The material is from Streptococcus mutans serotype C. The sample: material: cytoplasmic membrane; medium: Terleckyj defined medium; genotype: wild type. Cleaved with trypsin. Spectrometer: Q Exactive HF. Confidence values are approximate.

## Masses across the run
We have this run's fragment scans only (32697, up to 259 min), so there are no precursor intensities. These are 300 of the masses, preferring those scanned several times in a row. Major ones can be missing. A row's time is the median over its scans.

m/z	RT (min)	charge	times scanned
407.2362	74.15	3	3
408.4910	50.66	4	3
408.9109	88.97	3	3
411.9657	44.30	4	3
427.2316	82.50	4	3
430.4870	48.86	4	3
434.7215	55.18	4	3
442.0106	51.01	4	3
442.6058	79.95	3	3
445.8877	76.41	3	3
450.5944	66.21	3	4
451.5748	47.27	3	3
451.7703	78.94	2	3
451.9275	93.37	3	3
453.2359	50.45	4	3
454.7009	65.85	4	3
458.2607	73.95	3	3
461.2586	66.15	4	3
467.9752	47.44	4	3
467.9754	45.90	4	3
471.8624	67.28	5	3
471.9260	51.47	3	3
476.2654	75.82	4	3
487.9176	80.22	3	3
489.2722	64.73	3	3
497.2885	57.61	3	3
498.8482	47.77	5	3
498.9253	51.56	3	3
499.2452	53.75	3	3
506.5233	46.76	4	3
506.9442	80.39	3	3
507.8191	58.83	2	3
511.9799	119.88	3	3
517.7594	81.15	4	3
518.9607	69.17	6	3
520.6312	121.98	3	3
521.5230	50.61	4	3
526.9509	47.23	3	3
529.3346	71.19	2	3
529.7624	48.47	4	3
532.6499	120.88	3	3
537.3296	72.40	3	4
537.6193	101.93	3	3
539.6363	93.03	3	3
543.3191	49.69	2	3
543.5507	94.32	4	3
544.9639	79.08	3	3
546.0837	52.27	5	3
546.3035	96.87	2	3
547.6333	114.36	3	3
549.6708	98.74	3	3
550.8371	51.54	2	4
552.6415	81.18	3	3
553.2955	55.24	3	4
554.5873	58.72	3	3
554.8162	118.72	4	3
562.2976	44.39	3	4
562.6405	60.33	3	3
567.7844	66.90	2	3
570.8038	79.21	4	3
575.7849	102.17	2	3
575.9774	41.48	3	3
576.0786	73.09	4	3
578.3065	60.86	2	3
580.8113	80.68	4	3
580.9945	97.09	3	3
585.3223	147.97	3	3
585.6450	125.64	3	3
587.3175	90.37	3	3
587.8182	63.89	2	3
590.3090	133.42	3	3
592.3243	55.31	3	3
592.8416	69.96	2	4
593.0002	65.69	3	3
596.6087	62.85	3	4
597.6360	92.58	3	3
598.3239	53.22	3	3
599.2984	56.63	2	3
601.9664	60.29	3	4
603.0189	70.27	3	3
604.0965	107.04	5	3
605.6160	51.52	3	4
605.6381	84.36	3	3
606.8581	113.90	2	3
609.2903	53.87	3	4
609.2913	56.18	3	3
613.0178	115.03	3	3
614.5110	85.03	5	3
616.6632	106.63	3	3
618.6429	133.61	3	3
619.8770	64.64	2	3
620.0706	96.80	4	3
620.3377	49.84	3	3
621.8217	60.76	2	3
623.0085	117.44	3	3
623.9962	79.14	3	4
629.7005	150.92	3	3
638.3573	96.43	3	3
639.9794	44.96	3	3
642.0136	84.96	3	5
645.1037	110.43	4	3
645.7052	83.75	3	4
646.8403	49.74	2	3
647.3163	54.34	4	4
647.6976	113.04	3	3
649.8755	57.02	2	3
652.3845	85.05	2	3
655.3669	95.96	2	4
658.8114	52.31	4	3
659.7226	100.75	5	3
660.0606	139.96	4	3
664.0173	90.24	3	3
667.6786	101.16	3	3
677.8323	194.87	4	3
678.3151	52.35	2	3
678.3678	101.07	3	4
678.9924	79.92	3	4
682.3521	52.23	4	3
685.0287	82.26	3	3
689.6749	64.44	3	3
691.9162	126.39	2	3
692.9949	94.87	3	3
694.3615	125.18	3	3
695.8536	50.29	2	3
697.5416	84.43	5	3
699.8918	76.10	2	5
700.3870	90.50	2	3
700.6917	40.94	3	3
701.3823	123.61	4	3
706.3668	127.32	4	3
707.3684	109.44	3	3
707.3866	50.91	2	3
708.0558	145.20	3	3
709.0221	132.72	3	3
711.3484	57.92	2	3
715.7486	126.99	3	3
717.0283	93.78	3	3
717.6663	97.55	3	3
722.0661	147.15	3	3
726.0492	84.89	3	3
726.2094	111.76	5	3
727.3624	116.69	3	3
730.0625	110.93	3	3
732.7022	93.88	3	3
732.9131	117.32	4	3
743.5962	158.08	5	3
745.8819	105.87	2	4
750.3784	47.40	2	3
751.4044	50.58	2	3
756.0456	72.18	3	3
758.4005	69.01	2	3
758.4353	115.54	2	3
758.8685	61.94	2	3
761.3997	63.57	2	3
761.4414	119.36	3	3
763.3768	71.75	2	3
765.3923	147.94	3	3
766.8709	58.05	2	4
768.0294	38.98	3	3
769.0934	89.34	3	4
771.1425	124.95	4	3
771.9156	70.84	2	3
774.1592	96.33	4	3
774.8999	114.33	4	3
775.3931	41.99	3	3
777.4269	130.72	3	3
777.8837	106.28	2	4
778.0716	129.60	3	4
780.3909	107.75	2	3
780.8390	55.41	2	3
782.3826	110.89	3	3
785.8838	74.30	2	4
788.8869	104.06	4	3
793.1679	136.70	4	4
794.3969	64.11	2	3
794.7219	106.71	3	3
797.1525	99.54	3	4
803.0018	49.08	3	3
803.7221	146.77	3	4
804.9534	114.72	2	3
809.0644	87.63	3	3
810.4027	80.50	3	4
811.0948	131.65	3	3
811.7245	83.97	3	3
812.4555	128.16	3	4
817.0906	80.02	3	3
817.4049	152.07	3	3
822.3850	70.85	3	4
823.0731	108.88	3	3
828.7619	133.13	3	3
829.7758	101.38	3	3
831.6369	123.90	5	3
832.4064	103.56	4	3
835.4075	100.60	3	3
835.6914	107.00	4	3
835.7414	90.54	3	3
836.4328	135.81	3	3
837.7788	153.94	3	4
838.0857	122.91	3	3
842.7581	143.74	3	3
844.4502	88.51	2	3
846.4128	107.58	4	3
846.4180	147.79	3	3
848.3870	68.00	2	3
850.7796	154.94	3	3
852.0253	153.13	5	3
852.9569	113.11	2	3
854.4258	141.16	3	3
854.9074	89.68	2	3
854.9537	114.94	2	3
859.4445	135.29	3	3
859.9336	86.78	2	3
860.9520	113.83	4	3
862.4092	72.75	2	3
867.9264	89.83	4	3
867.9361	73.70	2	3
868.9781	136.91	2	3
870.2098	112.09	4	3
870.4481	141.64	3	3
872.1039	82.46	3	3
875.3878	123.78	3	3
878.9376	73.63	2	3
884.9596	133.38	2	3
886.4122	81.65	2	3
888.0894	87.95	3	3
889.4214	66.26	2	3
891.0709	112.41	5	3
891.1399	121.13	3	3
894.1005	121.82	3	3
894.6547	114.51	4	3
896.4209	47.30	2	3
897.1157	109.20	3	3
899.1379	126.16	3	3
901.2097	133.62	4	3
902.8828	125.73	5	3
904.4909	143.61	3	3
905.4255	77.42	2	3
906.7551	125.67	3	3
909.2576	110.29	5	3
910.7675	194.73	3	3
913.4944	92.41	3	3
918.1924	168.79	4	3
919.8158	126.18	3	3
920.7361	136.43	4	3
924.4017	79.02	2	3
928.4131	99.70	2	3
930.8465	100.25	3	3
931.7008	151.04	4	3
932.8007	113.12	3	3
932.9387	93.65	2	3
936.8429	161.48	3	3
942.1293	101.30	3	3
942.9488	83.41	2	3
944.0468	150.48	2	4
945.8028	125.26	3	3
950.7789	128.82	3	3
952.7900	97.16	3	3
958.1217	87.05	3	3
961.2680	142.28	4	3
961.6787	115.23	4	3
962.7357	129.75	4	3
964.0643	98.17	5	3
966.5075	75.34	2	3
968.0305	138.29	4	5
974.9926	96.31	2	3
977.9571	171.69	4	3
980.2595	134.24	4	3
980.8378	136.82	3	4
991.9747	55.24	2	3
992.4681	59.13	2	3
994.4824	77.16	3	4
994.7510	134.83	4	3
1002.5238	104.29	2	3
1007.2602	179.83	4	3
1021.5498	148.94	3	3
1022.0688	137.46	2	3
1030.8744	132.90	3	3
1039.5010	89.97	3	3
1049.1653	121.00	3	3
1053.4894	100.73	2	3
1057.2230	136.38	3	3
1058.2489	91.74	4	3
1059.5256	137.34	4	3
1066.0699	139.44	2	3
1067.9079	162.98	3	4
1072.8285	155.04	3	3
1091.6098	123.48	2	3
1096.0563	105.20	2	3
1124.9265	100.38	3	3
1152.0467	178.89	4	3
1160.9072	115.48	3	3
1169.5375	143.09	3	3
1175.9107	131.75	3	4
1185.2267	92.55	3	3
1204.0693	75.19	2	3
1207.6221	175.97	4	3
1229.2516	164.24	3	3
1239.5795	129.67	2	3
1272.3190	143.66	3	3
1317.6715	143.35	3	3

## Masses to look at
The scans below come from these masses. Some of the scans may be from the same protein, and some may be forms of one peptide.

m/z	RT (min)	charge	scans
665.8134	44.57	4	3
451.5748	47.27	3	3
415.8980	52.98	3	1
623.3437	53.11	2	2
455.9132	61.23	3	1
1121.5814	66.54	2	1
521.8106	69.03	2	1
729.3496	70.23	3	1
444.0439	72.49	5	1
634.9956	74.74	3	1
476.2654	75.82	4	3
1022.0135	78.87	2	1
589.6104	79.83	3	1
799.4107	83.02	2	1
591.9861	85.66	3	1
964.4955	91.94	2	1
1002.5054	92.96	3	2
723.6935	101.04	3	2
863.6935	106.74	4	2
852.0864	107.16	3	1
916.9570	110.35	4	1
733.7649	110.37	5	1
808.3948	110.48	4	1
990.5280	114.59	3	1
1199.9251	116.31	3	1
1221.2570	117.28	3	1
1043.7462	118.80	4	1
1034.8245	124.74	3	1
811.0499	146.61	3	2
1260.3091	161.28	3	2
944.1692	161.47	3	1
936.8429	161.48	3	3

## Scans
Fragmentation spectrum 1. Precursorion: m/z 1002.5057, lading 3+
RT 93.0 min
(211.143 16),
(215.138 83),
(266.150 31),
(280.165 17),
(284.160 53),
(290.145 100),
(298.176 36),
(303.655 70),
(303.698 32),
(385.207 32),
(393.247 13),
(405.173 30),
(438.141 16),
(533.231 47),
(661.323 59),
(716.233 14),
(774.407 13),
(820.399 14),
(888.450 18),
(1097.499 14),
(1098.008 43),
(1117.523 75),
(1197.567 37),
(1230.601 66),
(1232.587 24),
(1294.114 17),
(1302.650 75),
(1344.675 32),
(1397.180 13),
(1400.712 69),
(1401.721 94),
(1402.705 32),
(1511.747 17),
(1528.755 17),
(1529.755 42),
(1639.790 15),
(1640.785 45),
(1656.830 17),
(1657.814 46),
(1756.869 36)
Fragment ions: 290.145 y2 | 405.173 y3 | 533.231 y4 | 661.323 y5 | 774.407 y6 | 888.450 y7 | 1117.523 y9 | 1230.601 y10 | 1400.712 y12 | 1528.755 y13 | 1656.830 y14 | 215.138 b2 | 1511.747 y13-NH3 | 1639.790 y14-NH3 | 820.399 y14-NH3^2 | 284.160 b3-H2O | 385.207 b4-H2O | 1232.587 b11-H2O | 211.143 int(PL) | 280.165 int(PLS-H2O) | 298.176 int(PLS) | 438.141 int(C[Carbamidomethyl]NY) | 1401.721 y12 13C
Leading candidate: LTSTPLSLC[Carbamidomethyl]NYVQQGIIDNNIKQDDR - fairly confident

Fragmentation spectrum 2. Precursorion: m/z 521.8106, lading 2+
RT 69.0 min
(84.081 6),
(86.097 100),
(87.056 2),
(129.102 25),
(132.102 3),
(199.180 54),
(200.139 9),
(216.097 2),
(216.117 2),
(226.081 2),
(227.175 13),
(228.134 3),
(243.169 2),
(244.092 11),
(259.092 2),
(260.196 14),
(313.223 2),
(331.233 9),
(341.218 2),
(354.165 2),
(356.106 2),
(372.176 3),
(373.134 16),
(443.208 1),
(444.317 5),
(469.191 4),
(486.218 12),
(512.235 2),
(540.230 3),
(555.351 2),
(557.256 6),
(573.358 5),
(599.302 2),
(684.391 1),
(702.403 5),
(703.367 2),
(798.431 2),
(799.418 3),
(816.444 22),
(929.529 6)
Fragment ions: 132.102 y1 | 260.196 y2 | 331.233 y3 | 444.317 y4 | 573.358 y5 | 702.403 y6 | 816.444 y7 | 929.529 y8 | 227.175 b2 | 341.218 b3 | 599.302 b5 | 243.169 y2-NH3 | 555.351 y5-H2O | 684.391 y6-H2O | 798.431 y7-H2O | 799.418 y7-NH3 | 199.180 a2 | 313.223 a3 | 200.139 int(AK) | 216.097 int(NE-CO) | 226.081 int(NE-H2O) | 228.134 int(LN) | 244.092 int(NE) | 259.092 int(EE) | 354.165 int(EEL-H2O) | 372.176 int(EEL) | 373.134 int(NEE) | 486.218 int(LNEE) | 84.081 Imm-K-NH3 | 86.097 Imm-L/I | 87.056 Imm-N
Leading candidate: LLNEELAKL - confident

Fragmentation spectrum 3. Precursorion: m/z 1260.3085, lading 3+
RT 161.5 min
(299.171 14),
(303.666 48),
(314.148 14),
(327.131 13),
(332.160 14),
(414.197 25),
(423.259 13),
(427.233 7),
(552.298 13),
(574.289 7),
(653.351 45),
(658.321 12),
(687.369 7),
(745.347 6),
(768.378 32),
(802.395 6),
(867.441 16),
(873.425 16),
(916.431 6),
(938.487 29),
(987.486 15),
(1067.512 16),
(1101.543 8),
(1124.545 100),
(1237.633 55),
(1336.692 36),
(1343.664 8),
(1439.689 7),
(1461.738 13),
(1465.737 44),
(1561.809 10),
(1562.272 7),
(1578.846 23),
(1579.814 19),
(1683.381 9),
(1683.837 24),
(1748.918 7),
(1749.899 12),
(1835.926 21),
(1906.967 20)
Fragment ions: -
Leading candidate: no confident match

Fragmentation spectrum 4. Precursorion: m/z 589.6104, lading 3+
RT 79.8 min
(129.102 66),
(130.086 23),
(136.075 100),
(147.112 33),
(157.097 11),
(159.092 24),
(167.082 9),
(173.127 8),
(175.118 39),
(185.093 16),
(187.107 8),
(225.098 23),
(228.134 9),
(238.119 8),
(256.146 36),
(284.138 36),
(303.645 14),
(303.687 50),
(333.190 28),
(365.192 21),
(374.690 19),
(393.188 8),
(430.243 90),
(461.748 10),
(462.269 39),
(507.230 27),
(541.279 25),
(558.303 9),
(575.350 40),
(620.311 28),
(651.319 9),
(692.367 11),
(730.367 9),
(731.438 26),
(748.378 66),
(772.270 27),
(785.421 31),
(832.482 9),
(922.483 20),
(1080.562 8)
Fragment ions: 175.118 y1 | 462.269 y4 | 575.350 y5 | 731.438 y7 | 832.482 y8 | 225.098 b2 | 772.270 b6 | 136.075 Imm-Y | 159.092 Imm-W
Leading candidate: SHMDWDYTGVLTSVR - confident

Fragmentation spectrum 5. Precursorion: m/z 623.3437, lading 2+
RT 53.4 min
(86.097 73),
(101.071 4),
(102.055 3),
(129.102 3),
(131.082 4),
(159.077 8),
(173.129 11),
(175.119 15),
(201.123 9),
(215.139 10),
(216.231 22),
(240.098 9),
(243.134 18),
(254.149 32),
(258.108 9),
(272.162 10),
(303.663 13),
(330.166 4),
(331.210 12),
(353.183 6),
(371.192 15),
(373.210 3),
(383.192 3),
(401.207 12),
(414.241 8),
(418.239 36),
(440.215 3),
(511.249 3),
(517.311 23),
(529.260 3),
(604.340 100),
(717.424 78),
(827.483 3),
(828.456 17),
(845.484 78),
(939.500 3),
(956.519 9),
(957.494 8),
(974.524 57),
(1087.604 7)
Fragment ions: 175.119 y1 | 331.210 y3 | 418.239 y4 | 517.311 y5 | 604.340 y6 | 717.424 y7 | 845.484 y8 | 974.524 y9 | 1087.604 y10 | 159.077 b2 | 272.162 b3 | 401.207 b4 | 529.260 b5 | 828.456 b8 | 827.483 y8-H2O | 414.241 y8-H2O^2 | 956.519 y9-H2O | 957.494 y9-NH3 | 254.149 b3-H2O | 383.192 b4-H2O | 511.249 b5-H2O | 131.082 a2 | 373.210 a4 | 173.129 int(SL-CO) | 201.123 int(SL) | 215.139 int(LE-CO) | 240.098 int(EQ-H2O) | 243.134 int(LE) | 258.108 int(EQ) | 330.166 int(SLE) | 353.183 int(LEQ-H2O) | 371.192 int(LEQ) | 86.097 Imm-L/I | 101.071 Imm-Q | 102.055 Imm-E
Leading candidate: ASLEQLSVSGVR - confident

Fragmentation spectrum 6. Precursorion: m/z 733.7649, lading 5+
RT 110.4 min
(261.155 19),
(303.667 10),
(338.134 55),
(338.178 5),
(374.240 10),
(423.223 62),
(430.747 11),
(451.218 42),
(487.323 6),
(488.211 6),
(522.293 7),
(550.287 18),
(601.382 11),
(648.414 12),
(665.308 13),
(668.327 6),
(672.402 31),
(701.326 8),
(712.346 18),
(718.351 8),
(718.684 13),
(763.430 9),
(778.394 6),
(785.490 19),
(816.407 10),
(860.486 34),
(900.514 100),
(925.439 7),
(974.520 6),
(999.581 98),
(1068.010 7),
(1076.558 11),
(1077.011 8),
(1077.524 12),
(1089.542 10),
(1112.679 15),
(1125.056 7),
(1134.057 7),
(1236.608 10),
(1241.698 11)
Fragment ions: 648.414 y5 | 763.430 y6 | 860.486 y7 | 430.747 y7^2 | 974.520 y8 | 1089.542 y9 | 1236.608 y10 | 1076.558 y18^2 | 1077.011 b18^2 | 718.351 b18^3 | 1068.010 b18-H2O^2 | 1125.056 b19-NH3^2 | 718.684 b18^3 13C
Leading candidate: EFKDYLTPDRFTHSSITNIYFDNPDFQLIK - fairly confident
Another precursor seems to contribute: EPEIVDLANLLNK [z=2] - 261.155 y2 | 374.240 y3 | 487.323 y4 | 672.402 y6 | 785.490 y7 | 900.514 y8 | 999.581 y9 | 1241.698 y11

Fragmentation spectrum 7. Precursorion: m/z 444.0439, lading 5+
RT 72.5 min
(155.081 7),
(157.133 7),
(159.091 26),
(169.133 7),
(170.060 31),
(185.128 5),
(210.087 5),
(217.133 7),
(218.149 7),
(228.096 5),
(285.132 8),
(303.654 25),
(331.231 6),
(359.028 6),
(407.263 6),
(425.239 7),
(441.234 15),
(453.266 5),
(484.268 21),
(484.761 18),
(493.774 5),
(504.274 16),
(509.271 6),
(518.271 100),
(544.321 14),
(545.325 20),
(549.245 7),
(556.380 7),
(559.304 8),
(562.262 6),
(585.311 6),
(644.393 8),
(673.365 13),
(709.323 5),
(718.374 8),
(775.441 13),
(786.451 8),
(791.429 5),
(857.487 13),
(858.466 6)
Fragment ions: 407.263 y3 | 544.321 y4 | 673.365 y5 | 786.451 y6 | 857.487 y7 | 441.234 b8^2 | 518.271 b10^2 | 484.268 y8-H2O^2 | 484.761 y8-NH3^2 | 509.271 b10-H2O^2 | 155.081 int(GP) | 157.133 int(AL-CO) | 185.128 int(AL) | 285.132 int(HF)
Leading candidate: ADKKHPFGPGPVQALEHFLK - fairly confident

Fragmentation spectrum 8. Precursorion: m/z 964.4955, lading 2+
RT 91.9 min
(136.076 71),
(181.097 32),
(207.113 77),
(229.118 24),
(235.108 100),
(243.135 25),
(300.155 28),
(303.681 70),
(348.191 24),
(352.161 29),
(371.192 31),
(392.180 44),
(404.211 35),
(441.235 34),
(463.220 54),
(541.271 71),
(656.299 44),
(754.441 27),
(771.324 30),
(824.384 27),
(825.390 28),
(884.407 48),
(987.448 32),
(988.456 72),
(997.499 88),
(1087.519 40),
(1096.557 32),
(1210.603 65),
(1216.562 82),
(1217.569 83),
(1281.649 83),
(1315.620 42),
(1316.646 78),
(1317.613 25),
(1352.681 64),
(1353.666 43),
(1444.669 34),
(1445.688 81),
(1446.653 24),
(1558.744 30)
Fragment ions: 404.211 y4 | 541.271 y5 | 656.299 y6 | 771.324 y7 | 884.407 y8 | 997.499 y9 | 1096.557 y10 | 1210.603 y11 | 1281.649 y12 | 1352.681 y13 | 235.108 b2 | 348.191 b3 | 463.220 b4 | 207.113 a2 | 229.118 int(LD) | 300.155 int(DLA) | 371.192 int(DLAA) | 392.180 int(YLD) | 136.076 Imm-Y
Leading candidate: AYLDLAANVLLDDHAGEK - confident

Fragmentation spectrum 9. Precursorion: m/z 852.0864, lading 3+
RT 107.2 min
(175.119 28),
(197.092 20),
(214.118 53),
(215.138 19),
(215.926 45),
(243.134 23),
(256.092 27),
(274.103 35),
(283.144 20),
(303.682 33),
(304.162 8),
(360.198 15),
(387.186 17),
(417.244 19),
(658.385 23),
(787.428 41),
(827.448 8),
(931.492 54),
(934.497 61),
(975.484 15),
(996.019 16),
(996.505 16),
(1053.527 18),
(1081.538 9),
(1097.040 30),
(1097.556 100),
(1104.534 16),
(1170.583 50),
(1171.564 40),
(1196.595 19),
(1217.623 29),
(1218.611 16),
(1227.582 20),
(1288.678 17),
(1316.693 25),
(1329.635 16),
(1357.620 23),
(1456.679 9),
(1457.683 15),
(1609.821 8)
Fragment ions: 175.119 y1 | 304.162 y2 | 417.244 y3 | 658.385 y5 | 787.428 y6 | 934.497 y7 | 1097.556 y8 | 931.492 y15^2 | 996.019 y16^2 | 1053.527 y17^2 | 1097.040 y18^2 | 1170.583 y19^2 | 1227.582 y20^2 | 214.118 b2 | 1357.620 b12 | 197.092 b2-NH3 | 1329.635 a12 | 215.138 int(LE-CO) | 243.134 int(LE)
Leading candidate: VNFSDEPRPESVVYFEQILER as its M+1 isotope - fairly confident

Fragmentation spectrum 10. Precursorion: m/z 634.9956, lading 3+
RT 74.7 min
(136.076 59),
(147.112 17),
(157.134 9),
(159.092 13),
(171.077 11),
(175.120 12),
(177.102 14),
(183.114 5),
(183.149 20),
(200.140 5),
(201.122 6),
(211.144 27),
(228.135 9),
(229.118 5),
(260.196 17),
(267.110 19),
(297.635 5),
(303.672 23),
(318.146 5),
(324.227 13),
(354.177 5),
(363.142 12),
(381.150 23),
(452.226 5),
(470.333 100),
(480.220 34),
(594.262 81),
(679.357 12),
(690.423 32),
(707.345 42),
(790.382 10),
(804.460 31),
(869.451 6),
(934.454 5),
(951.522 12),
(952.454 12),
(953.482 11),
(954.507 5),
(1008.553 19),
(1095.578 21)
Fragment ions: 147.112 y1 | 260.196 y2 | 470.333 y4 | 690.423 y6 | 804.460 y7 | 951.522 y8 | 1008.553 y9 | 1095.578 y10 | 267.110 b2 | 381.150 b3 | 480.220 b4 | 594.262 b5 | 297.635 b5^2 | 707.345 b6 | 354.177 b6^2 | 952.454 b9 | 363.142 b3-H2O | 790.382 b7-H2O | 452.226 a4 | 183.149 int(PL-CO) | 200.140 int(NL-CO) | 211.144 int(PL) | 228.135 int(NL) | 318.146 int(GYP) | 324.227 int(PLL) | 136.076 Imm-Y
Leading candidate: HENVNLTSGFNGYPLLK - confident

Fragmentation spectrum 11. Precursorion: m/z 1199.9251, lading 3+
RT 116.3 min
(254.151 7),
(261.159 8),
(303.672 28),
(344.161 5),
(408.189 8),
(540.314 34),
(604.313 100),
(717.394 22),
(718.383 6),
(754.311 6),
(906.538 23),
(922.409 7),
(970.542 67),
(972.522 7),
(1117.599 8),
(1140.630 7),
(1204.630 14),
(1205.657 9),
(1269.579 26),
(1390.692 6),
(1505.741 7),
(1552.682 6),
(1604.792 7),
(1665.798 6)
Fragment ions: 408.189 y3 | 604.313 y5 | 717.394 y6 | 970.542 y9 | 1117.599 y10 | 1204.630 y11 | 1390.692 y12 | 1505.741 y13 | 1604.792 y14 | 261.159 b2 | 1269.579 b12 | 540.314 y5-CH4SO | 906.538 y9-CH4SO | 1140.630 y11-CH4SO | 254.151 int(PGV) | 344.161 int(PVM[Oxidation])
Leading candidate: IFSPAPAHFGEDPNANTNIVDWSFPGVLPVM[Oxidation]NK - fairly confident

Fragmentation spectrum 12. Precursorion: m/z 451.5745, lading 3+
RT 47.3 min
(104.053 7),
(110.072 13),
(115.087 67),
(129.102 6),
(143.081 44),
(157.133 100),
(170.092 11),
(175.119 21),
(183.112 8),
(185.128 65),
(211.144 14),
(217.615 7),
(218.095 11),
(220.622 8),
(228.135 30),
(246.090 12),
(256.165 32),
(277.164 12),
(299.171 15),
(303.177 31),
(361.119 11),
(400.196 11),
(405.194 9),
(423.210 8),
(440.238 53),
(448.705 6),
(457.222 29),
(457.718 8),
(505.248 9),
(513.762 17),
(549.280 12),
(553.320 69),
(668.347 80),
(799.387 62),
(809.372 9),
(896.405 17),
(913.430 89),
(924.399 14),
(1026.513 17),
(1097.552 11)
Fragment ions: 175.119 y1 | 303.177 y2 | 440.238 y3 | 220.622 y3^2 | 553.320 y4 | 277.164 y4^2 | 668.347 y5 | 799.387 y6 | 400.196 y6^2 | 913.430 y7 | 457.222 y7^2 | 1026.513 y8 | 513.762 y8^2 | 1097.552 y9 | 549.280 y9^2 | 143.081 b2 | 256.165 b3 | 423.210 y3-NH3 | 896.405 y7-NH3 | 448.705 y7-NH3^2 | 505.248 y8-NH3^2 | 115.087 a2 | 157.133 int(AL-CO) | 185.128 int(AL) | 218.095 int(NM-CO) | 228.135 int(LN) | 246.090 int(NM) | 299.171 int(ALN) | 361.119 int(NMD) | 104.053 Imm-M | 110.072 Imm-H
Leading candidate: AALALNMDIHQR - confident

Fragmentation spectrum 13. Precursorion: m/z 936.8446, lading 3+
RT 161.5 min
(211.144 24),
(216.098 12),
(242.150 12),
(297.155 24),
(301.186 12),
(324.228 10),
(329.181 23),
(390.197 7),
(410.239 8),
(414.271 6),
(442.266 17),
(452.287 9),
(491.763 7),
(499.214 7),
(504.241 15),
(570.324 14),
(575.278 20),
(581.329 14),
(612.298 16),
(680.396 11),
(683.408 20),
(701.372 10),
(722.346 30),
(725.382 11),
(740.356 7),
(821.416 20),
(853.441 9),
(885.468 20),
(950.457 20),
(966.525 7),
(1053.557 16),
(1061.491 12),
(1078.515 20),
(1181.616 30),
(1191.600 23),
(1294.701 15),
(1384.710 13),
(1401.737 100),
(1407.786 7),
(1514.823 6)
Fragment ions: 390.197 y3 | 504.241 y4 | 575.278 y5 | 722.346 y6 | 821.416 y7 | 950.457 y8 | 1078.515 y9 | 1191.600 y10 | 1401.737 y12 | 701.372 y12^2 | 1514.823 y13 | 216.098 b3 | 329.181 b4 | 442.266 b5 | 570.324 b6 | 683.408 b7 | 885.468 b9 | 1053.557 b11 | 1181.616 b12 | 1294.701 b13 | 1407.786 b14 | 1061.491 y9-NH3 | 1384.710 y12-NH3 | 301.186 a4 | 414.271 a5 | 211.144 int(LP) | 242.150 int(IQ) | 297.155 int(PAQ) | 324.228 int(LLP) | 410.239 int(PAQL) | 452.287 int(QLLP) | 581.329 int(PIIQE) | 680.396 int(PIIQEV)
Leading candidate: SAGLIQISDPAQLLPIIQEVFANNEK - confident

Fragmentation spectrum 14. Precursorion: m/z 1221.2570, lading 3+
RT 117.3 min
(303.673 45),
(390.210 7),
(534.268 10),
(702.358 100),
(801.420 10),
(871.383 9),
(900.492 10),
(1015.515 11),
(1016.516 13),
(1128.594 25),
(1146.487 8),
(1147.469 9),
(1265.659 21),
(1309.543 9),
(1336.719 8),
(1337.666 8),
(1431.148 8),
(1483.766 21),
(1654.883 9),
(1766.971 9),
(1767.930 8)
Fragment ions: 390.210 y3 | 534.268 y5 | 702.358 y7 | 801.420 y8 | 900.492 y9 | 1015.515 y10 | 1128.594 y11 | 1265.659 y12 | 1336.719 y13 | 1483.766 y14 | 1766.971 y17 | 1146.487 b10 | 1309.543 b11 | 1016.516 y10 13C
Leading candidate: NVNNYAGHFEYGQGDEVLGIFAHLDVVPAGSGWK as its M+1 isotope - leaning

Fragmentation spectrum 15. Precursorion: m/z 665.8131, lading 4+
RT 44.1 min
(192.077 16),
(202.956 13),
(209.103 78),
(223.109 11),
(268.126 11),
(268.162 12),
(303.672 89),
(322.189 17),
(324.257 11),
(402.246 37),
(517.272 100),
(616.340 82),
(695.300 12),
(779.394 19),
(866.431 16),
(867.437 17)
Fragment ions: 402.246 y3 | 517.272 y4 | 616.340 y5 | 866.431 y7 | 209.103 b2 | 322.189 b3 | 695.300 b6 | 867.437 y7 13C
Leading candidate: AHLEEDAGKNTHGVDGYSYVDLNR - fairly confident

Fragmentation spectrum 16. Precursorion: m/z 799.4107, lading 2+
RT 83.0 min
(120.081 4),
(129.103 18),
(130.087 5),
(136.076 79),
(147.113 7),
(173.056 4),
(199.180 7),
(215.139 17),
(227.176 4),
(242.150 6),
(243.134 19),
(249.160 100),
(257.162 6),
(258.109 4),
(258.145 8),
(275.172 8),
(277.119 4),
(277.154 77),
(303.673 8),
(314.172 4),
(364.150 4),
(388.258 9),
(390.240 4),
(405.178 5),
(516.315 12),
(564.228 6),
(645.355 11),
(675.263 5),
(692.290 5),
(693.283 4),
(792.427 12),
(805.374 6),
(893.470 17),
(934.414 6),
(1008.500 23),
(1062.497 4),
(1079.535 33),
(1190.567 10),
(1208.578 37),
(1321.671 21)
Fragment ions: 147.113 y1 | 275.172 y2 | 388.258 y3 | 516.315 y4 | 645.355 y5 | 792.427 y6 | 893.470 y7 | 1008.500 y8 | 1079.535 y9 | 1208.578 y10 | 1321.671 y11 | 277.154 b2 | 390.240 b3 | 129.103 y1-H2O | 130.087 y1-NH3 | 257.162 y2-H2O | 258.145 y2-NH3 | 1190.567 y10-H2O | 249.160 a2 | 199.180 int(LI-CO) | 215.139 int(IE-CO) | 227.176 int(LI) | 242.150 int(QL) | 243.134 int(IE) | 258.109 int(EQ) | 277.119 int(FE) | 314.172 int(IEA) | 364.150 int(DTF) | 405.178 int(FEQ) | 120.081 Imm-F | 136.076 Imm-Y
Leading candidate: YLIEADTFEQLQK - confident

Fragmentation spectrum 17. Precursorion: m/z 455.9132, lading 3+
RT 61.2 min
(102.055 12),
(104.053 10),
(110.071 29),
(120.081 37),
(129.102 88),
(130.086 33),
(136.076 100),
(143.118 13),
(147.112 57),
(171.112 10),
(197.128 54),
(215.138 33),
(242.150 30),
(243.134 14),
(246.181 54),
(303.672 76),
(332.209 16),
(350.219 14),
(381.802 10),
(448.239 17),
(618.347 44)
Fragment ions: 147.112 y1 | 246.181 y2 | 448.239 y4 | 618.347 y6 | 243.134 b2 | 129.102 y1-H2O | 130.086 y1-NH3 | 102.055 a1 | 215.138 a2 | 143.118 int(GI-CO) | 171.112 int(GI) | 242.150 int(IQ) | 136.076 Imm-Y
Leading candidate: EIIQYTGISDVK - fairly confident

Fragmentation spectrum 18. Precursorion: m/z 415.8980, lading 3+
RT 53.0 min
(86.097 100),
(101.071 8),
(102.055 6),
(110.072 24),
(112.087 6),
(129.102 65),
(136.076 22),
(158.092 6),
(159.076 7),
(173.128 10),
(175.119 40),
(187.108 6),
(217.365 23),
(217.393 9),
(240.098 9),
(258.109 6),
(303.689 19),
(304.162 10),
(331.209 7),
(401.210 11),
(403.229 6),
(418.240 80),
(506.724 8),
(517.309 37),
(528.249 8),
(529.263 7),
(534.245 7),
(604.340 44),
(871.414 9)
The same neutral mass as scan 5, at another charge and at about the same time. Shared peaks include scan 5's b2, b5, y1, y3, y4, y5 and y6.
Fragment ions: 175.119 y1 | 331.209 y3 | 418.240 y4 | 517.309 y5 | 604.340 y6 | 159.076 b2 | 529.263 b5 | 158.092 y1-NH3 | 187.108 int(SV) | 240.098 int(EQ-H2O) | 258.109 int(EQ) | 86.097 Imm-L/I | 101.071 Imm-Q | 102.055 Imm-E | 112.087 Imm-R-NH3
Leading candidate: ASLEQLSVSGVR - confident

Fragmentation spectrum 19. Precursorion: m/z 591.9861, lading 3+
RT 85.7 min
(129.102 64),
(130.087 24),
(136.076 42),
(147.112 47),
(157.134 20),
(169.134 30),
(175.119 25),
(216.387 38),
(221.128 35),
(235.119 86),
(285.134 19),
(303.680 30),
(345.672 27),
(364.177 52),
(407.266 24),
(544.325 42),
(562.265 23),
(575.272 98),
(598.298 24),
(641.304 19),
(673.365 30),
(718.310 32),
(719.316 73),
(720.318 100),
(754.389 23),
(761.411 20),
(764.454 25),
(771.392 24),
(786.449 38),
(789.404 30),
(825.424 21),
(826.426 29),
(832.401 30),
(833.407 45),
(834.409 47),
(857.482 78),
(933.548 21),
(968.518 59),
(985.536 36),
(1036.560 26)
Compared with scan 7, this peptide measures about 442.25 Da lighter. The peaks in common include that scan's y3, y4, y5, y6 and y7.
Fragment ions: 147.112 y1 | 407.266 y3 | 544.325 y4 | 673.365 y5 | 786.449 y6 | 857.482 y7 | 985.536 y8 | 235.119 b2 | 345.672 b7^2 | 789.404 b8 | 129.102 y1-H2O | 130.087 y1-NH3 | 968.518 y8-NH3 | 761.411 y14-H2O^2 | 364.177 b3-H2O | 575.272 b6-H2O | 771.392 b8-H2O | 285.134 int(HF)
Leading candidate: HPFGPGPVQALEHFLK - confident

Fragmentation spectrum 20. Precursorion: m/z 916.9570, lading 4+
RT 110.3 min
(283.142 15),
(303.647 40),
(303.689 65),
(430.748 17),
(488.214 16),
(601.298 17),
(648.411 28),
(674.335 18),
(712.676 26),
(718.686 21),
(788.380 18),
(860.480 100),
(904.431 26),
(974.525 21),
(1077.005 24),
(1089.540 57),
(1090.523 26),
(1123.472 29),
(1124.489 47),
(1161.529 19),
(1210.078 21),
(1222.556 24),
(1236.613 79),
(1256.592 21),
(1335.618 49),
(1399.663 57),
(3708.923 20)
Same neutral mass as scan 6, at another charge and at about the same time. Recurring here: that scan's b18^2, y5, y7, y7^2, y8, y9 and y10.
Fragment ions: 648.411 y5 | 860.480 y7 | 430.748 y7^2 | 974.525 y8 | 1089.540 y9 | 1236.613 y10 | 1399.663 y11 | 1077.005 b18^2 | 904.431 b15-NH3^2
Leading candidate: EFKDYLTPDRFTHSSITNIYFDNPDFQLIK - tentative

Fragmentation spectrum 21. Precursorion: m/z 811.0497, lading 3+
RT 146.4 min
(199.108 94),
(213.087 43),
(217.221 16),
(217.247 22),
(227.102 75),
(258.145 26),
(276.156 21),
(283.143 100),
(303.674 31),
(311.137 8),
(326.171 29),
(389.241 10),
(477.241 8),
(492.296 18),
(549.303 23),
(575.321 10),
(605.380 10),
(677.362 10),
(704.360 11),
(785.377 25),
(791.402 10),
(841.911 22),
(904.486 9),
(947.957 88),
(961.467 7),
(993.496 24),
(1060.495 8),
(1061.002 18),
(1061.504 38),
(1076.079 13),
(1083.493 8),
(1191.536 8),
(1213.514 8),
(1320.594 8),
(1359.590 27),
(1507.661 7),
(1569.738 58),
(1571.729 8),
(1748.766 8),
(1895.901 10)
Fragment ions: 276.156 y2 | 389.241 y3 | 575.321 y4 | 704.360 y5 | 1061.504 y8 | 1359.590 y10 | 1569.738 y12 | 785.377 y12^2 | 841.911 y13^2 | 947.957 y15^2 | 1061.002 y17^2 | 311.137 b2 | 258.145 y2-H2O | 283.143 a2 | 199.108 int(PE-CO) | 213.087 int(PD) | 227.102 int(PE) | 326.171 int(PDL)
Leading candidate: YFPEPDLPIFEIEDEWIEK with a sodium ion in place of a proton (+21.982 Da) (unlocalised) - fairly confident

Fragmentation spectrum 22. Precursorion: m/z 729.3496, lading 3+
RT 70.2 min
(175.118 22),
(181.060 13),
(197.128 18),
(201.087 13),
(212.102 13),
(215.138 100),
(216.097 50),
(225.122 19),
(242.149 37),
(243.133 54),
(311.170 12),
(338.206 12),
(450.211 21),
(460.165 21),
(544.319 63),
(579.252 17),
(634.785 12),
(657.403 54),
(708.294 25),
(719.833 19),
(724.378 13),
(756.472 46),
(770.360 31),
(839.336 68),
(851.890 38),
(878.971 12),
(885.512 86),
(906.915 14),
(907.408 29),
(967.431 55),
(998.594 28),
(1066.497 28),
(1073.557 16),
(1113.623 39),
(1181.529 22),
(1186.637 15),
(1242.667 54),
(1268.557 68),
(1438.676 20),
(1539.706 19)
Against scan 17, the neutral mass is about 820.31 Da heavier. Shared peaks include that scan's b2. Shifted by that mass: scan 17's y1 to 967.431 (y8 here), y2 to 1066.497 (y9 here), y4 to 1268.557 (y11 here), y6 to 1438.676 (y13 here).
Fragment ions: 175.118 y1 | 450.211 y4 | 579.252 y5 | 708.294 y6 | 839.336 y7 | 967.431 y8 | 1066.497 y9 | 1181.529 y10 | 1268.557 y11 | 634.785 y11^2 | 1438.676 y13 | 719.833 y13^2 | 1539.706 y14 | 770.360 y14^2 | 851.890 y15^2 | 243.133 b2 | 906.915 y16-H2O^2 | 907.408 y16-NH3^2 | 225.122 b2-H2O | 338.206 b3-H2O | 215.138 a2 | 242.149 int(IQ)
Leading candidate: EIIQYTGISDVKMEEGSMR - fairly confident

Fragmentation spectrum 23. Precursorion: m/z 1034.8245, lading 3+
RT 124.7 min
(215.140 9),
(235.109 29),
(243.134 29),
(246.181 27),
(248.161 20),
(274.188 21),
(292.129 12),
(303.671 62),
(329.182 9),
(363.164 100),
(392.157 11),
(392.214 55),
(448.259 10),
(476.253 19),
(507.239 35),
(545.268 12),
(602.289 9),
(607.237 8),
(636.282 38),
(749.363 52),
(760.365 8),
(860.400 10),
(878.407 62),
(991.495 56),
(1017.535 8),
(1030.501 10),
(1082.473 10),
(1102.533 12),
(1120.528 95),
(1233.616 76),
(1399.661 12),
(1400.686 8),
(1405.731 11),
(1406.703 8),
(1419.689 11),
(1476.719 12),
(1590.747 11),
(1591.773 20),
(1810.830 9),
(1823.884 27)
Fragment ions: 248.161 y2 | 392.214 y4 | 507.239 y5 | 636.282 y6 | 749.363 y7 | 878.407 y8 | 991.495 y9 | 1120.528 y10 | 1233.616 y11 | 1419.689 y12 | 1476.719 y13 | 1590.747 y14 | 1810.830 y16 | 235.109 b2 | 363.164 b3 | 476.253 b4 | 1082.473 b9 | 860.400 y8-H2O | 1102.533 y10-H2O | 545.268 b5-H2O | 215.140 int(IE-CO) | 243.134 int(IE) | 292.129 int(YQ) | 329.182 int(QIS) | 392.157 int(GYNG) | 602.289 int(PIGYNG)
Leading candidate: AYQISQFDEPIGYNGWIEIELEDGSTK - confident

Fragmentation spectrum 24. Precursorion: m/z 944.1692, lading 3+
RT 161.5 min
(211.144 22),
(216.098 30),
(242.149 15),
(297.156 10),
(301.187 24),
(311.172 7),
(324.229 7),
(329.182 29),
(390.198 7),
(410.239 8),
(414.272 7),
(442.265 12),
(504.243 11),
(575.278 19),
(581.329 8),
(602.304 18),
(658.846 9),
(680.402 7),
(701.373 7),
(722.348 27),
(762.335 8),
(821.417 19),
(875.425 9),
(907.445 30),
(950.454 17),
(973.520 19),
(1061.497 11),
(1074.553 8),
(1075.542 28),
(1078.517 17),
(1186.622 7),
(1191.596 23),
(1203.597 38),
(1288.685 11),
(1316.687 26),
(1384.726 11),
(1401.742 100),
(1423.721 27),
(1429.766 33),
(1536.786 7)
Relative to scan 13, this peptide measures about 21.97 Da heavier. Shared peaks include scan 13's y5, y6, y7, y8, y9, y10, y12 and y12^2. Shifted by that mass: that scan's b9 to 907.445, b11 to 1075.542, b12 to 1203.597, b13 to 1316.687, b14 to 1429.766.
Fragment ions: 390.198 y3 | 504.243 y4 | 575.278 y5 | 722.348 y6 | 821.417 y7 | 950.454 y8 | 1078.517 y9 | 1191.596 y10 | 1401.742 y12 | 701.373 y12^2 | 1074.553 y19^2 | 216.098 b3 | 329.182 b4 | 442.265 b5 | 907.445 b9 | 1075.542 b11 | 1203.597 b12 | 1316.687 b13 | 1429.766 b14 | 1061.497 y9-NH3 | 1384.726 y12-NH3 | 1186.622 y21-NH3^2 | 311.172 b4-H2O | 301.187 a4 | 414.272 a5 | 1288.685 a13 | 211.144 int(LP) | 242.149 int(IQ) | 297.156 int(PAQ) | 324.229 int(LLP) | 410.239 int(PAQL) | 581.329 int(PIIQE) | 680.402 int(PIIQEV)
Leading candidate: SAGLIQISDPAQLLPIIQEVFANNEK with a sodium ion in place of a proton (+21.982 Da); the site is not settled - fairly confident

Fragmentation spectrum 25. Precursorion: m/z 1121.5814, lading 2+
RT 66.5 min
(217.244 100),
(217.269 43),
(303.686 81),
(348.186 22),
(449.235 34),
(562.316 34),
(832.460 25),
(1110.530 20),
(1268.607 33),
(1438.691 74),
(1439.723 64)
Fragment ions: 348.186 y3 | 449.235 y4 | 562.316 y5 | 832.460 y8 | 1110.530 y10 | 1268.607 y12 | 1438.691 y14
Leading candidate: AKYVNDLGLSAYDAAQLTNSK - fairly confident

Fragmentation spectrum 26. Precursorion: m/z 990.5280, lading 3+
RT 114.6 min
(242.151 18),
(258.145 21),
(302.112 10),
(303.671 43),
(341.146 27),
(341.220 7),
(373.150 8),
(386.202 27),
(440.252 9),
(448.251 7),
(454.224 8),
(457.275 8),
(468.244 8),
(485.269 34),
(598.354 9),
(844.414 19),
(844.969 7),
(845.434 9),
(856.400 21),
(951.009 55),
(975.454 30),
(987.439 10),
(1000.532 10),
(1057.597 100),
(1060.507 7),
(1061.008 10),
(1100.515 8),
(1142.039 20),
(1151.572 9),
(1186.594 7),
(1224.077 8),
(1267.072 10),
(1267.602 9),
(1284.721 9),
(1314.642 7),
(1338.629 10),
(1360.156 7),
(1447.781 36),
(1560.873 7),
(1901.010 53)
Fragment ions: 448.251 y4 | 1057.597 y10 | 1284.721 y12 | 1447.781 y13 | 1560.873 y14 | 844.969 y15^2 | 1901.010 y17 | 951.009 y17^2 | 1000.532 y18^2 | 258.145 b3 | 386.202 b4 | 485.269 b5 | 598.354 b6 | 468.244 b5-NH3 | 457.275 a5 | 242.151 int(IQ) | 302.112 int(DW) | 341.146 int(PDQ) | 341.220 int(IQV) | 373.150 int(ADW)
Leading candidate: SGIQVIADWVPDQIYNLPGKEVVTATR - fairly confident

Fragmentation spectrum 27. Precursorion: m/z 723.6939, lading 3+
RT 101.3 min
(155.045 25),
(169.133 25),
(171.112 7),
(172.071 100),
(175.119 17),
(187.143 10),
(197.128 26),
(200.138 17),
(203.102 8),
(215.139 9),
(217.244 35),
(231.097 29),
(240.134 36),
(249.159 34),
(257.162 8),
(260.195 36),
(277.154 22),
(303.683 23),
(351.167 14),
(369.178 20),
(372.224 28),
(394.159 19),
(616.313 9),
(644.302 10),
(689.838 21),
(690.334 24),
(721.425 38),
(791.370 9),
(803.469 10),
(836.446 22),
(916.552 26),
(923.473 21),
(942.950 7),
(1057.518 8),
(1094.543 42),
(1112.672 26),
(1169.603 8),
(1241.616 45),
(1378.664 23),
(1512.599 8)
Fragment ions: 260.195 y2 | 187.143 y3^2 | 721.425 y7 | 836.446 y8 | 923.473 y9 | 1094.543 y11 | 1241.616 y12 | 1378.664 y13 | 689.838 y13^2 | 942.950 y17^2 | 172.071 b2 | 155.045 b2-NH3 | 369.178 b4-NH3 | 1057.518 b9-H2O | 257.162 a3 | 197.128 int(IT-H2O) | 203.102 int(TE-CO) | 215.139 int(IT) | 231.097 int(TE) | 249.159 int(YL-CO) | 277.154 int(YL) | 394.159 int(TEY) | 690.334 y13^2 13C
Leading candidate: GNITEYLHFGNSN[Deamidated]GGSFILK - confident

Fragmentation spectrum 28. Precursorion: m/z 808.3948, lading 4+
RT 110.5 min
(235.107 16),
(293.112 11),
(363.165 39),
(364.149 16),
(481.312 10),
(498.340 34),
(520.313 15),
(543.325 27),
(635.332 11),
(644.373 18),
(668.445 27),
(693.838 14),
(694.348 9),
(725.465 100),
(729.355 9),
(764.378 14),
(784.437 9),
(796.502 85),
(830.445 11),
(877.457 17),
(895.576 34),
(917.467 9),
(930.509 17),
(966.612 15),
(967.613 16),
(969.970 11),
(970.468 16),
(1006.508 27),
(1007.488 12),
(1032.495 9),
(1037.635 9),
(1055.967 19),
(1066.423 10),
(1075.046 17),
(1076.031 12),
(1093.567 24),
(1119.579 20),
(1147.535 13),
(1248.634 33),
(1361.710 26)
Compared with scan 23, this peptide measures about 128.10 Da heavier. Recurring here: scan 23's b2 and b3. Moved by the same mass: scan 23's y4 to 520.313 (y5 here), y5 to 635.332 (y6 here), y6 to 764.378 (y7 here), y7 to 877.457 (y8 here), y8 to 1006.508 (y9 here).
Fragment ions: 520.313 y5 | 635.332 y6 | 764.378 y7 | 877.457 y8 | 1006.508 y9 | 1119.579 y10 | 1248.634 y11 | 1361.710 y12 | 969.970 y17^2 | 1075.046 y19^2 | 235.107 b2 | 363.165 b3 | 970.468 y17^2 13C
Leading candidate: AYQISQFDEPIGYNGWIEIELEDGSTKK - fairly confident
Another precursor seems to contribute: LAQDKGVAFYYEAAVAGGIPILR [z=3] - 498.340 y4 | 668.445 y6 | 725.465 y7 | 796.502 y8 | 895.576 y9 | 966.612 y10 | 1093.567 b10

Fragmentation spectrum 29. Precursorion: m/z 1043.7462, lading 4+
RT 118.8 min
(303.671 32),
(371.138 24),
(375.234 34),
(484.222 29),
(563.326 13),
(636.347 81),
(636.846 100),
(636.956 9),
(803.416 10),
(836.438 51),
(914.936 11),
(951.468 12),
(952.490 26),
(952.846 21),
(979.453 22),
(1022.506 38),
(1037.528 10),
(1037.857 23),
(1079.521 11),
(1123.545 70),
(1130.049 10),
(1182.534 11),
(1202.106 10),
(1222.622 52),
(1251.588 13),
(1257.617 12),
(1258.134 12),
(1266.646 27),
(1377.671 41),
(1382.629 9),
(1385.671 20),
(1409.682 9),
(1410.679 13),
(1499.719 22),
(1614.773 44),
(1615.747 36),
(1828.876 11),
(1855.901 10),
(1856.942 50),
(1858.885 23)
Fragment ions: 563.326 y4 | 836.438 y6 | 951.468 y7 | 1022.506 y8 | 1123.545 y9 | 1222.622 y10 | 1385.671 y11 | 1499.719 y12 | 1614.773 y13 | 1828.876 y15 | 914.936 y15^2 | 979.453 y16^2 | 1079.521 y18^2 | 1130.049 y19^2 | 1251.588 y21^2 | 1409.682 b12 | 1410.679 b12 13C
Leading candidate: LNNDYTPHNQIVNFENTSLETIDNYVTADSWYRPK - fairly confident

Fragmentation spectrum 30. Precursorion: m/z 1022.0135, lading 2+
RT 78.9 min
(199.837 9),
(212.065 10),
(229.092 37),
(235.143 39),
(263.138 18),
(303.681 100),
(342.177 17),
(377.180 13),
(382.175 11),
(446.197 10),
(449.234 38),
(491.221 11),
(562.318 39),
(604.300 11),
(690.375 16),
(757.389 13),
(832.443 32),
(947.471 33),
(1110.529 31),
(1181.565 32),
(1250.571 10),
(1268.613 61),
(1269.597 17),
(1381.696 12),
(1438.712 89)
Relative to scan 25, this peptide measures about 199.14 Da lighter. The peaks in common include scan 25's y4, y5, y8, y10, y12 and y14.
Fragment ions: 449.234 y4 | 562.318 y5 | 690.375 y6 | 832.443 y8 | 947.471 y9 | 1110.529 y10 | 1181.565 y11 | 1268.613 y12 | 1381.696 y13 | 1438.712 y14 | 263.138 b2 | 377.180 b3 | 757.389 b7-H2O | 235.143 a2
Leading candidate: YVNDLGLSAYDAAQLTNSK - fairly confident

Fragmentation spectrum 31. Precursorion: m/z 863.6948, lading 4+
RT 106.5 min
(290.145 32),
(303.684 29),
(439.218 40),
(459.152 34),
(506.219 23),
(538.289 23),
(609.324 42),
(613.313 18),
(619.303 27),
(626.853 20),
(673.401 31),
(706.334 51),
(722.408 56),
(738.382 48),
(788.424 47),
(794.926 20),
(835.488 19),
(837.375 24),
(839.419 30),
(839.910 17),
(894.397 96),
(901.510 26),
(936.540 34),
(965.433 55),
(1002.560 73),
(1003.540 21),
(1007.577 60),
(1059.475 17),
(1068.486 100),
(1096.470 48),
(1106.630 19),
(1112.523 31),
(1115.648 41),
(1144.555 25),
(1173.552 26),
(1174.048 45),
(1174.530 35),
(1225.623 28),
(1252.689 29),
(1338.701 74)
Fragment ions: 439.218 y3 | 538.289 y4 | 609.324 y5 | 722.408 y6 | 835.488 y7 | 936.540 y8 | 1007.577 y9 | 839.419 b14^2 | 1068.486 b18^2 | 1173.552 b20^2 | 1059.475 b18-H2O^2 | 459.152 int(PMDD) | 1174.048 b20^2 13C
Leading candidate: EVTLSEHEQKPHYVPMDDPLVATLLAVYEK - fairly confident
Another precursor seems to contribute: IKTENPGFDAALNTVQSSQADAVMAGMSITDDR [z=4] - 290.145 y2 | 506.219 y4 | 619.303 y5 | 706.334 y6 | 837.375 y7 | 894.397 y8 | 965.433 y9 | 1096.470 y10 | 1144.555 b11

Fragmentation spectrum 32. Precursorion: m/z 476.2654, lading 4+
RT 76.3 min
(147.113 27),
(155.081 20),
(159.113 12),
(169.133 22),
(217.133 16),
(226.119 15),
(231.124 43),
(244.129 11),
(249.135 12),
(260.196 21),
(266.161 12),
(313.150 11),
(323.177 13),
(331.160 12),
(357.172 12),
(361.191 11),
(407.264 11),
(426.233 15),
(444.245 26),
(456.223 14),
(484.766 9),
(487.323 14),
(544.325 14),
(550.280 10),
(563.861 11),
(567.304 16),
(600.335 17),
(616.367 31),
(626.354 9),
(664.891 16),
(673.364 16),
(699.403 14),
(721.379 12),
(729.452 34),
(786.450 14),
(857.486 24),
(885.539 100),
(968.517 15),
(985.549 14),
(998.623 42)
Against scan 19, this peptide measures about 128.10 Da heavier. The peaks in common include that scan's y1, y3, y4, y5, y6, y7 and y8.
Fragment ions: 147.113 y1 | 260.196 y2 | 407.264 y3 | 544.325 y4 | 673.364 y5 | 786.450 y6 | 857.486 y7 | 985.549 y8 | 266.161 b2 | 567.304 b5 | 721.379 b7 | 361.191 b7^2 | 968.517 y8-NH3 | 484.766 y8-NH3^2 | 249.135 b2-NH3 | 550.280 b5-NH3 | 456.223 int(PFGPG)
Leading candidate: KHPFGPGPVQALEHFLK - confident
Another precursor seems to contribute: VSDKIGVIENLLK [z=3] - 487.323 y4 | 600.335 b6 | 616.367 y5 | 699.403 b7 | 729.452 y6 | 885.539 y8 | 998.623 y9

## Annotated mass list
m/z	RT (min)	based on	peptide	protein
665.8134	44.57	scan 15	AHLEEDAGKNTHGVDGYSYVDLNR	a variant or close relative of gatB
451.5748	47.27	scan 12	AALALNMDIHQR	gatB
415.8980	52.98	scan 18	ASLEQLSVSGVR	pepV
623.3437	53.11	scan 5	ASLEQLSVSGVR	pepV
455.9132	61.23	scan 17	EIIQYTGISDVK	gatB
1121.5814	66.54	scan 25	AKYVNDLGLSAYDAAQLTNSK	a variant or close relative of gatB
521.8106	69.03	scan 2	LLNEELAKL	gatB
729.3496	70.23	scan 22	EIIQYTGISDVKMEEGSMR	gatB
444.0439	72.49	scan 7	ADKKHPFGPGPVQALEHFLK	pepV
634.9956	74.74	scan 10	HENVNLTSGFNGYPLLK	VTC domain-containing protein (Q8DS84)
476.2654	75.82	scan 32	KHPFGPGPVQALEHFLK	pepV
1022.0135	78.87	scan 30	YVNDLGLSAYDAAQLTNSK	a variant or close relative of gatB
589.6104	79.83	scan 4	SHMDWDYTGVLTSVR	gtfD
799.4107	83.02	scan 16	YLIEADTFEQLQK	VTC domain-containing protein (Q8DS84)
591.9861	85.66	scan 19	HPFGPGPVQALEHFLK	pepV
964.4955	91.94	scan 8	AYLDLAANVLLDDHAGEK	pepV
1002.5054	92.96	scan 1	LTSTPLSLC[Carbamidomethyl]NYVQQGIIDNNIKQDDR	VTC domain-containing protein (Q8DS84)
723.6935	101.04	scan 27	GNITEYLHFGNSN[Deamidated]GGSFILK	pepV
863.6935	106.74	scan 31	EVTLSEHEQKPHYVPMDDPLVATLLAVYEK	pepV
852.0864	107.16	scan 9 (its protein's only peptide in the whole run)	VNFSDEPRPESVVYFEQILER as its M+1 isotope	Uncharacterized protein (Q8DSK9) (rests on one peptide)
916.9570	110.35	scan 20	EFKDYLTPDRFTHSSITNIYFDNPDFQLIK (uncertain)	VTC domain-containing protein (Q8DS84), if the peptide is right
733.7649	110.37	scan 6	EFKDYLTPDRFTHSSITNIYFDNPDFQLIK	VTC domain-containing protein (Q8DS84)
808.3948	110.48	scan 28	AYQISQFDEPIGYNGWIEIELEDGSTKK	gatB
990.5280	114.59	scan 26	SGIQVIADWVPDQIYNLPGKEVVTATR	gtfD
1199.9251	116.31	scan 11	IFSPAPAHFGEDPNANTNIVDWSFPGVLPVM[Oxidation]NK	gatB
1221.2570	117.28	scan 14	NVNNYAGHFEYGQGDEVLGIFAHLDVVPAGSGWK as its M+1 isotope (uncertain)	pepV, if the peptide is right
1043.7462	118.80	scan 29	LNNDYTPHNQIVNFENTSLETIDNYVTADSWYRPK	gtfD
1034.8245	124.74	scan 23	AYQISQFDEPIGYNGWIEIELEDGSTK	gatB
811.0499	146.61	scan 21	YFPEPDLPIFEIEDEWIEK plus a sodium ion in place of a proton (+21.982 Da), site not determined	gatB
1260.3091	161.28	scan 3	unknown	-
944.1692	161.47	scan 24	SAGLIQISDPAQLLPIIQEVFANNEK plus a sodium ion in place of a proton (+21.982 Da), site not determined	gatB
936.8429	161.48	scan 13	SAGLIQISDPAQLLPIIQEVFANNEK	gatB

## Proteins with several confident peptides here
- Scans 1, 6, 10 and 16: 4 peptides of VTC domain-containing protein (SMU_1945, Q8DS84). These scans cover residues 17-59, 107-132 and 180-196 of its 254 residues. Scan 20 may belong here too.
- Scans 2, 11, 12, 13, 15, 17, 21, 22, 23, 24, 25, 28 and 30: 12 peptides of Aspartyl/glutamyl-tRNA(Asn/Gln) amidotransferase subunit B (gatB, Q8DSG6) or of its close relatives.
- Scans 4, 26 and 29: 3 peptides of Glucosyltransferase-S (gtfD, P49331). These scans cover residues 227-261, 703-717 and 953-979 of its 1462 residues.
- Scans 5, 7, 8, 18, 19, 27, 31 and 32: 7 peptides of Dipeptidase (pepV, Q8DTT4). These scans cover residues 35-54, 189-208, 299-316 and 364-405 of its 470 residues. Scan 14 may belong here too.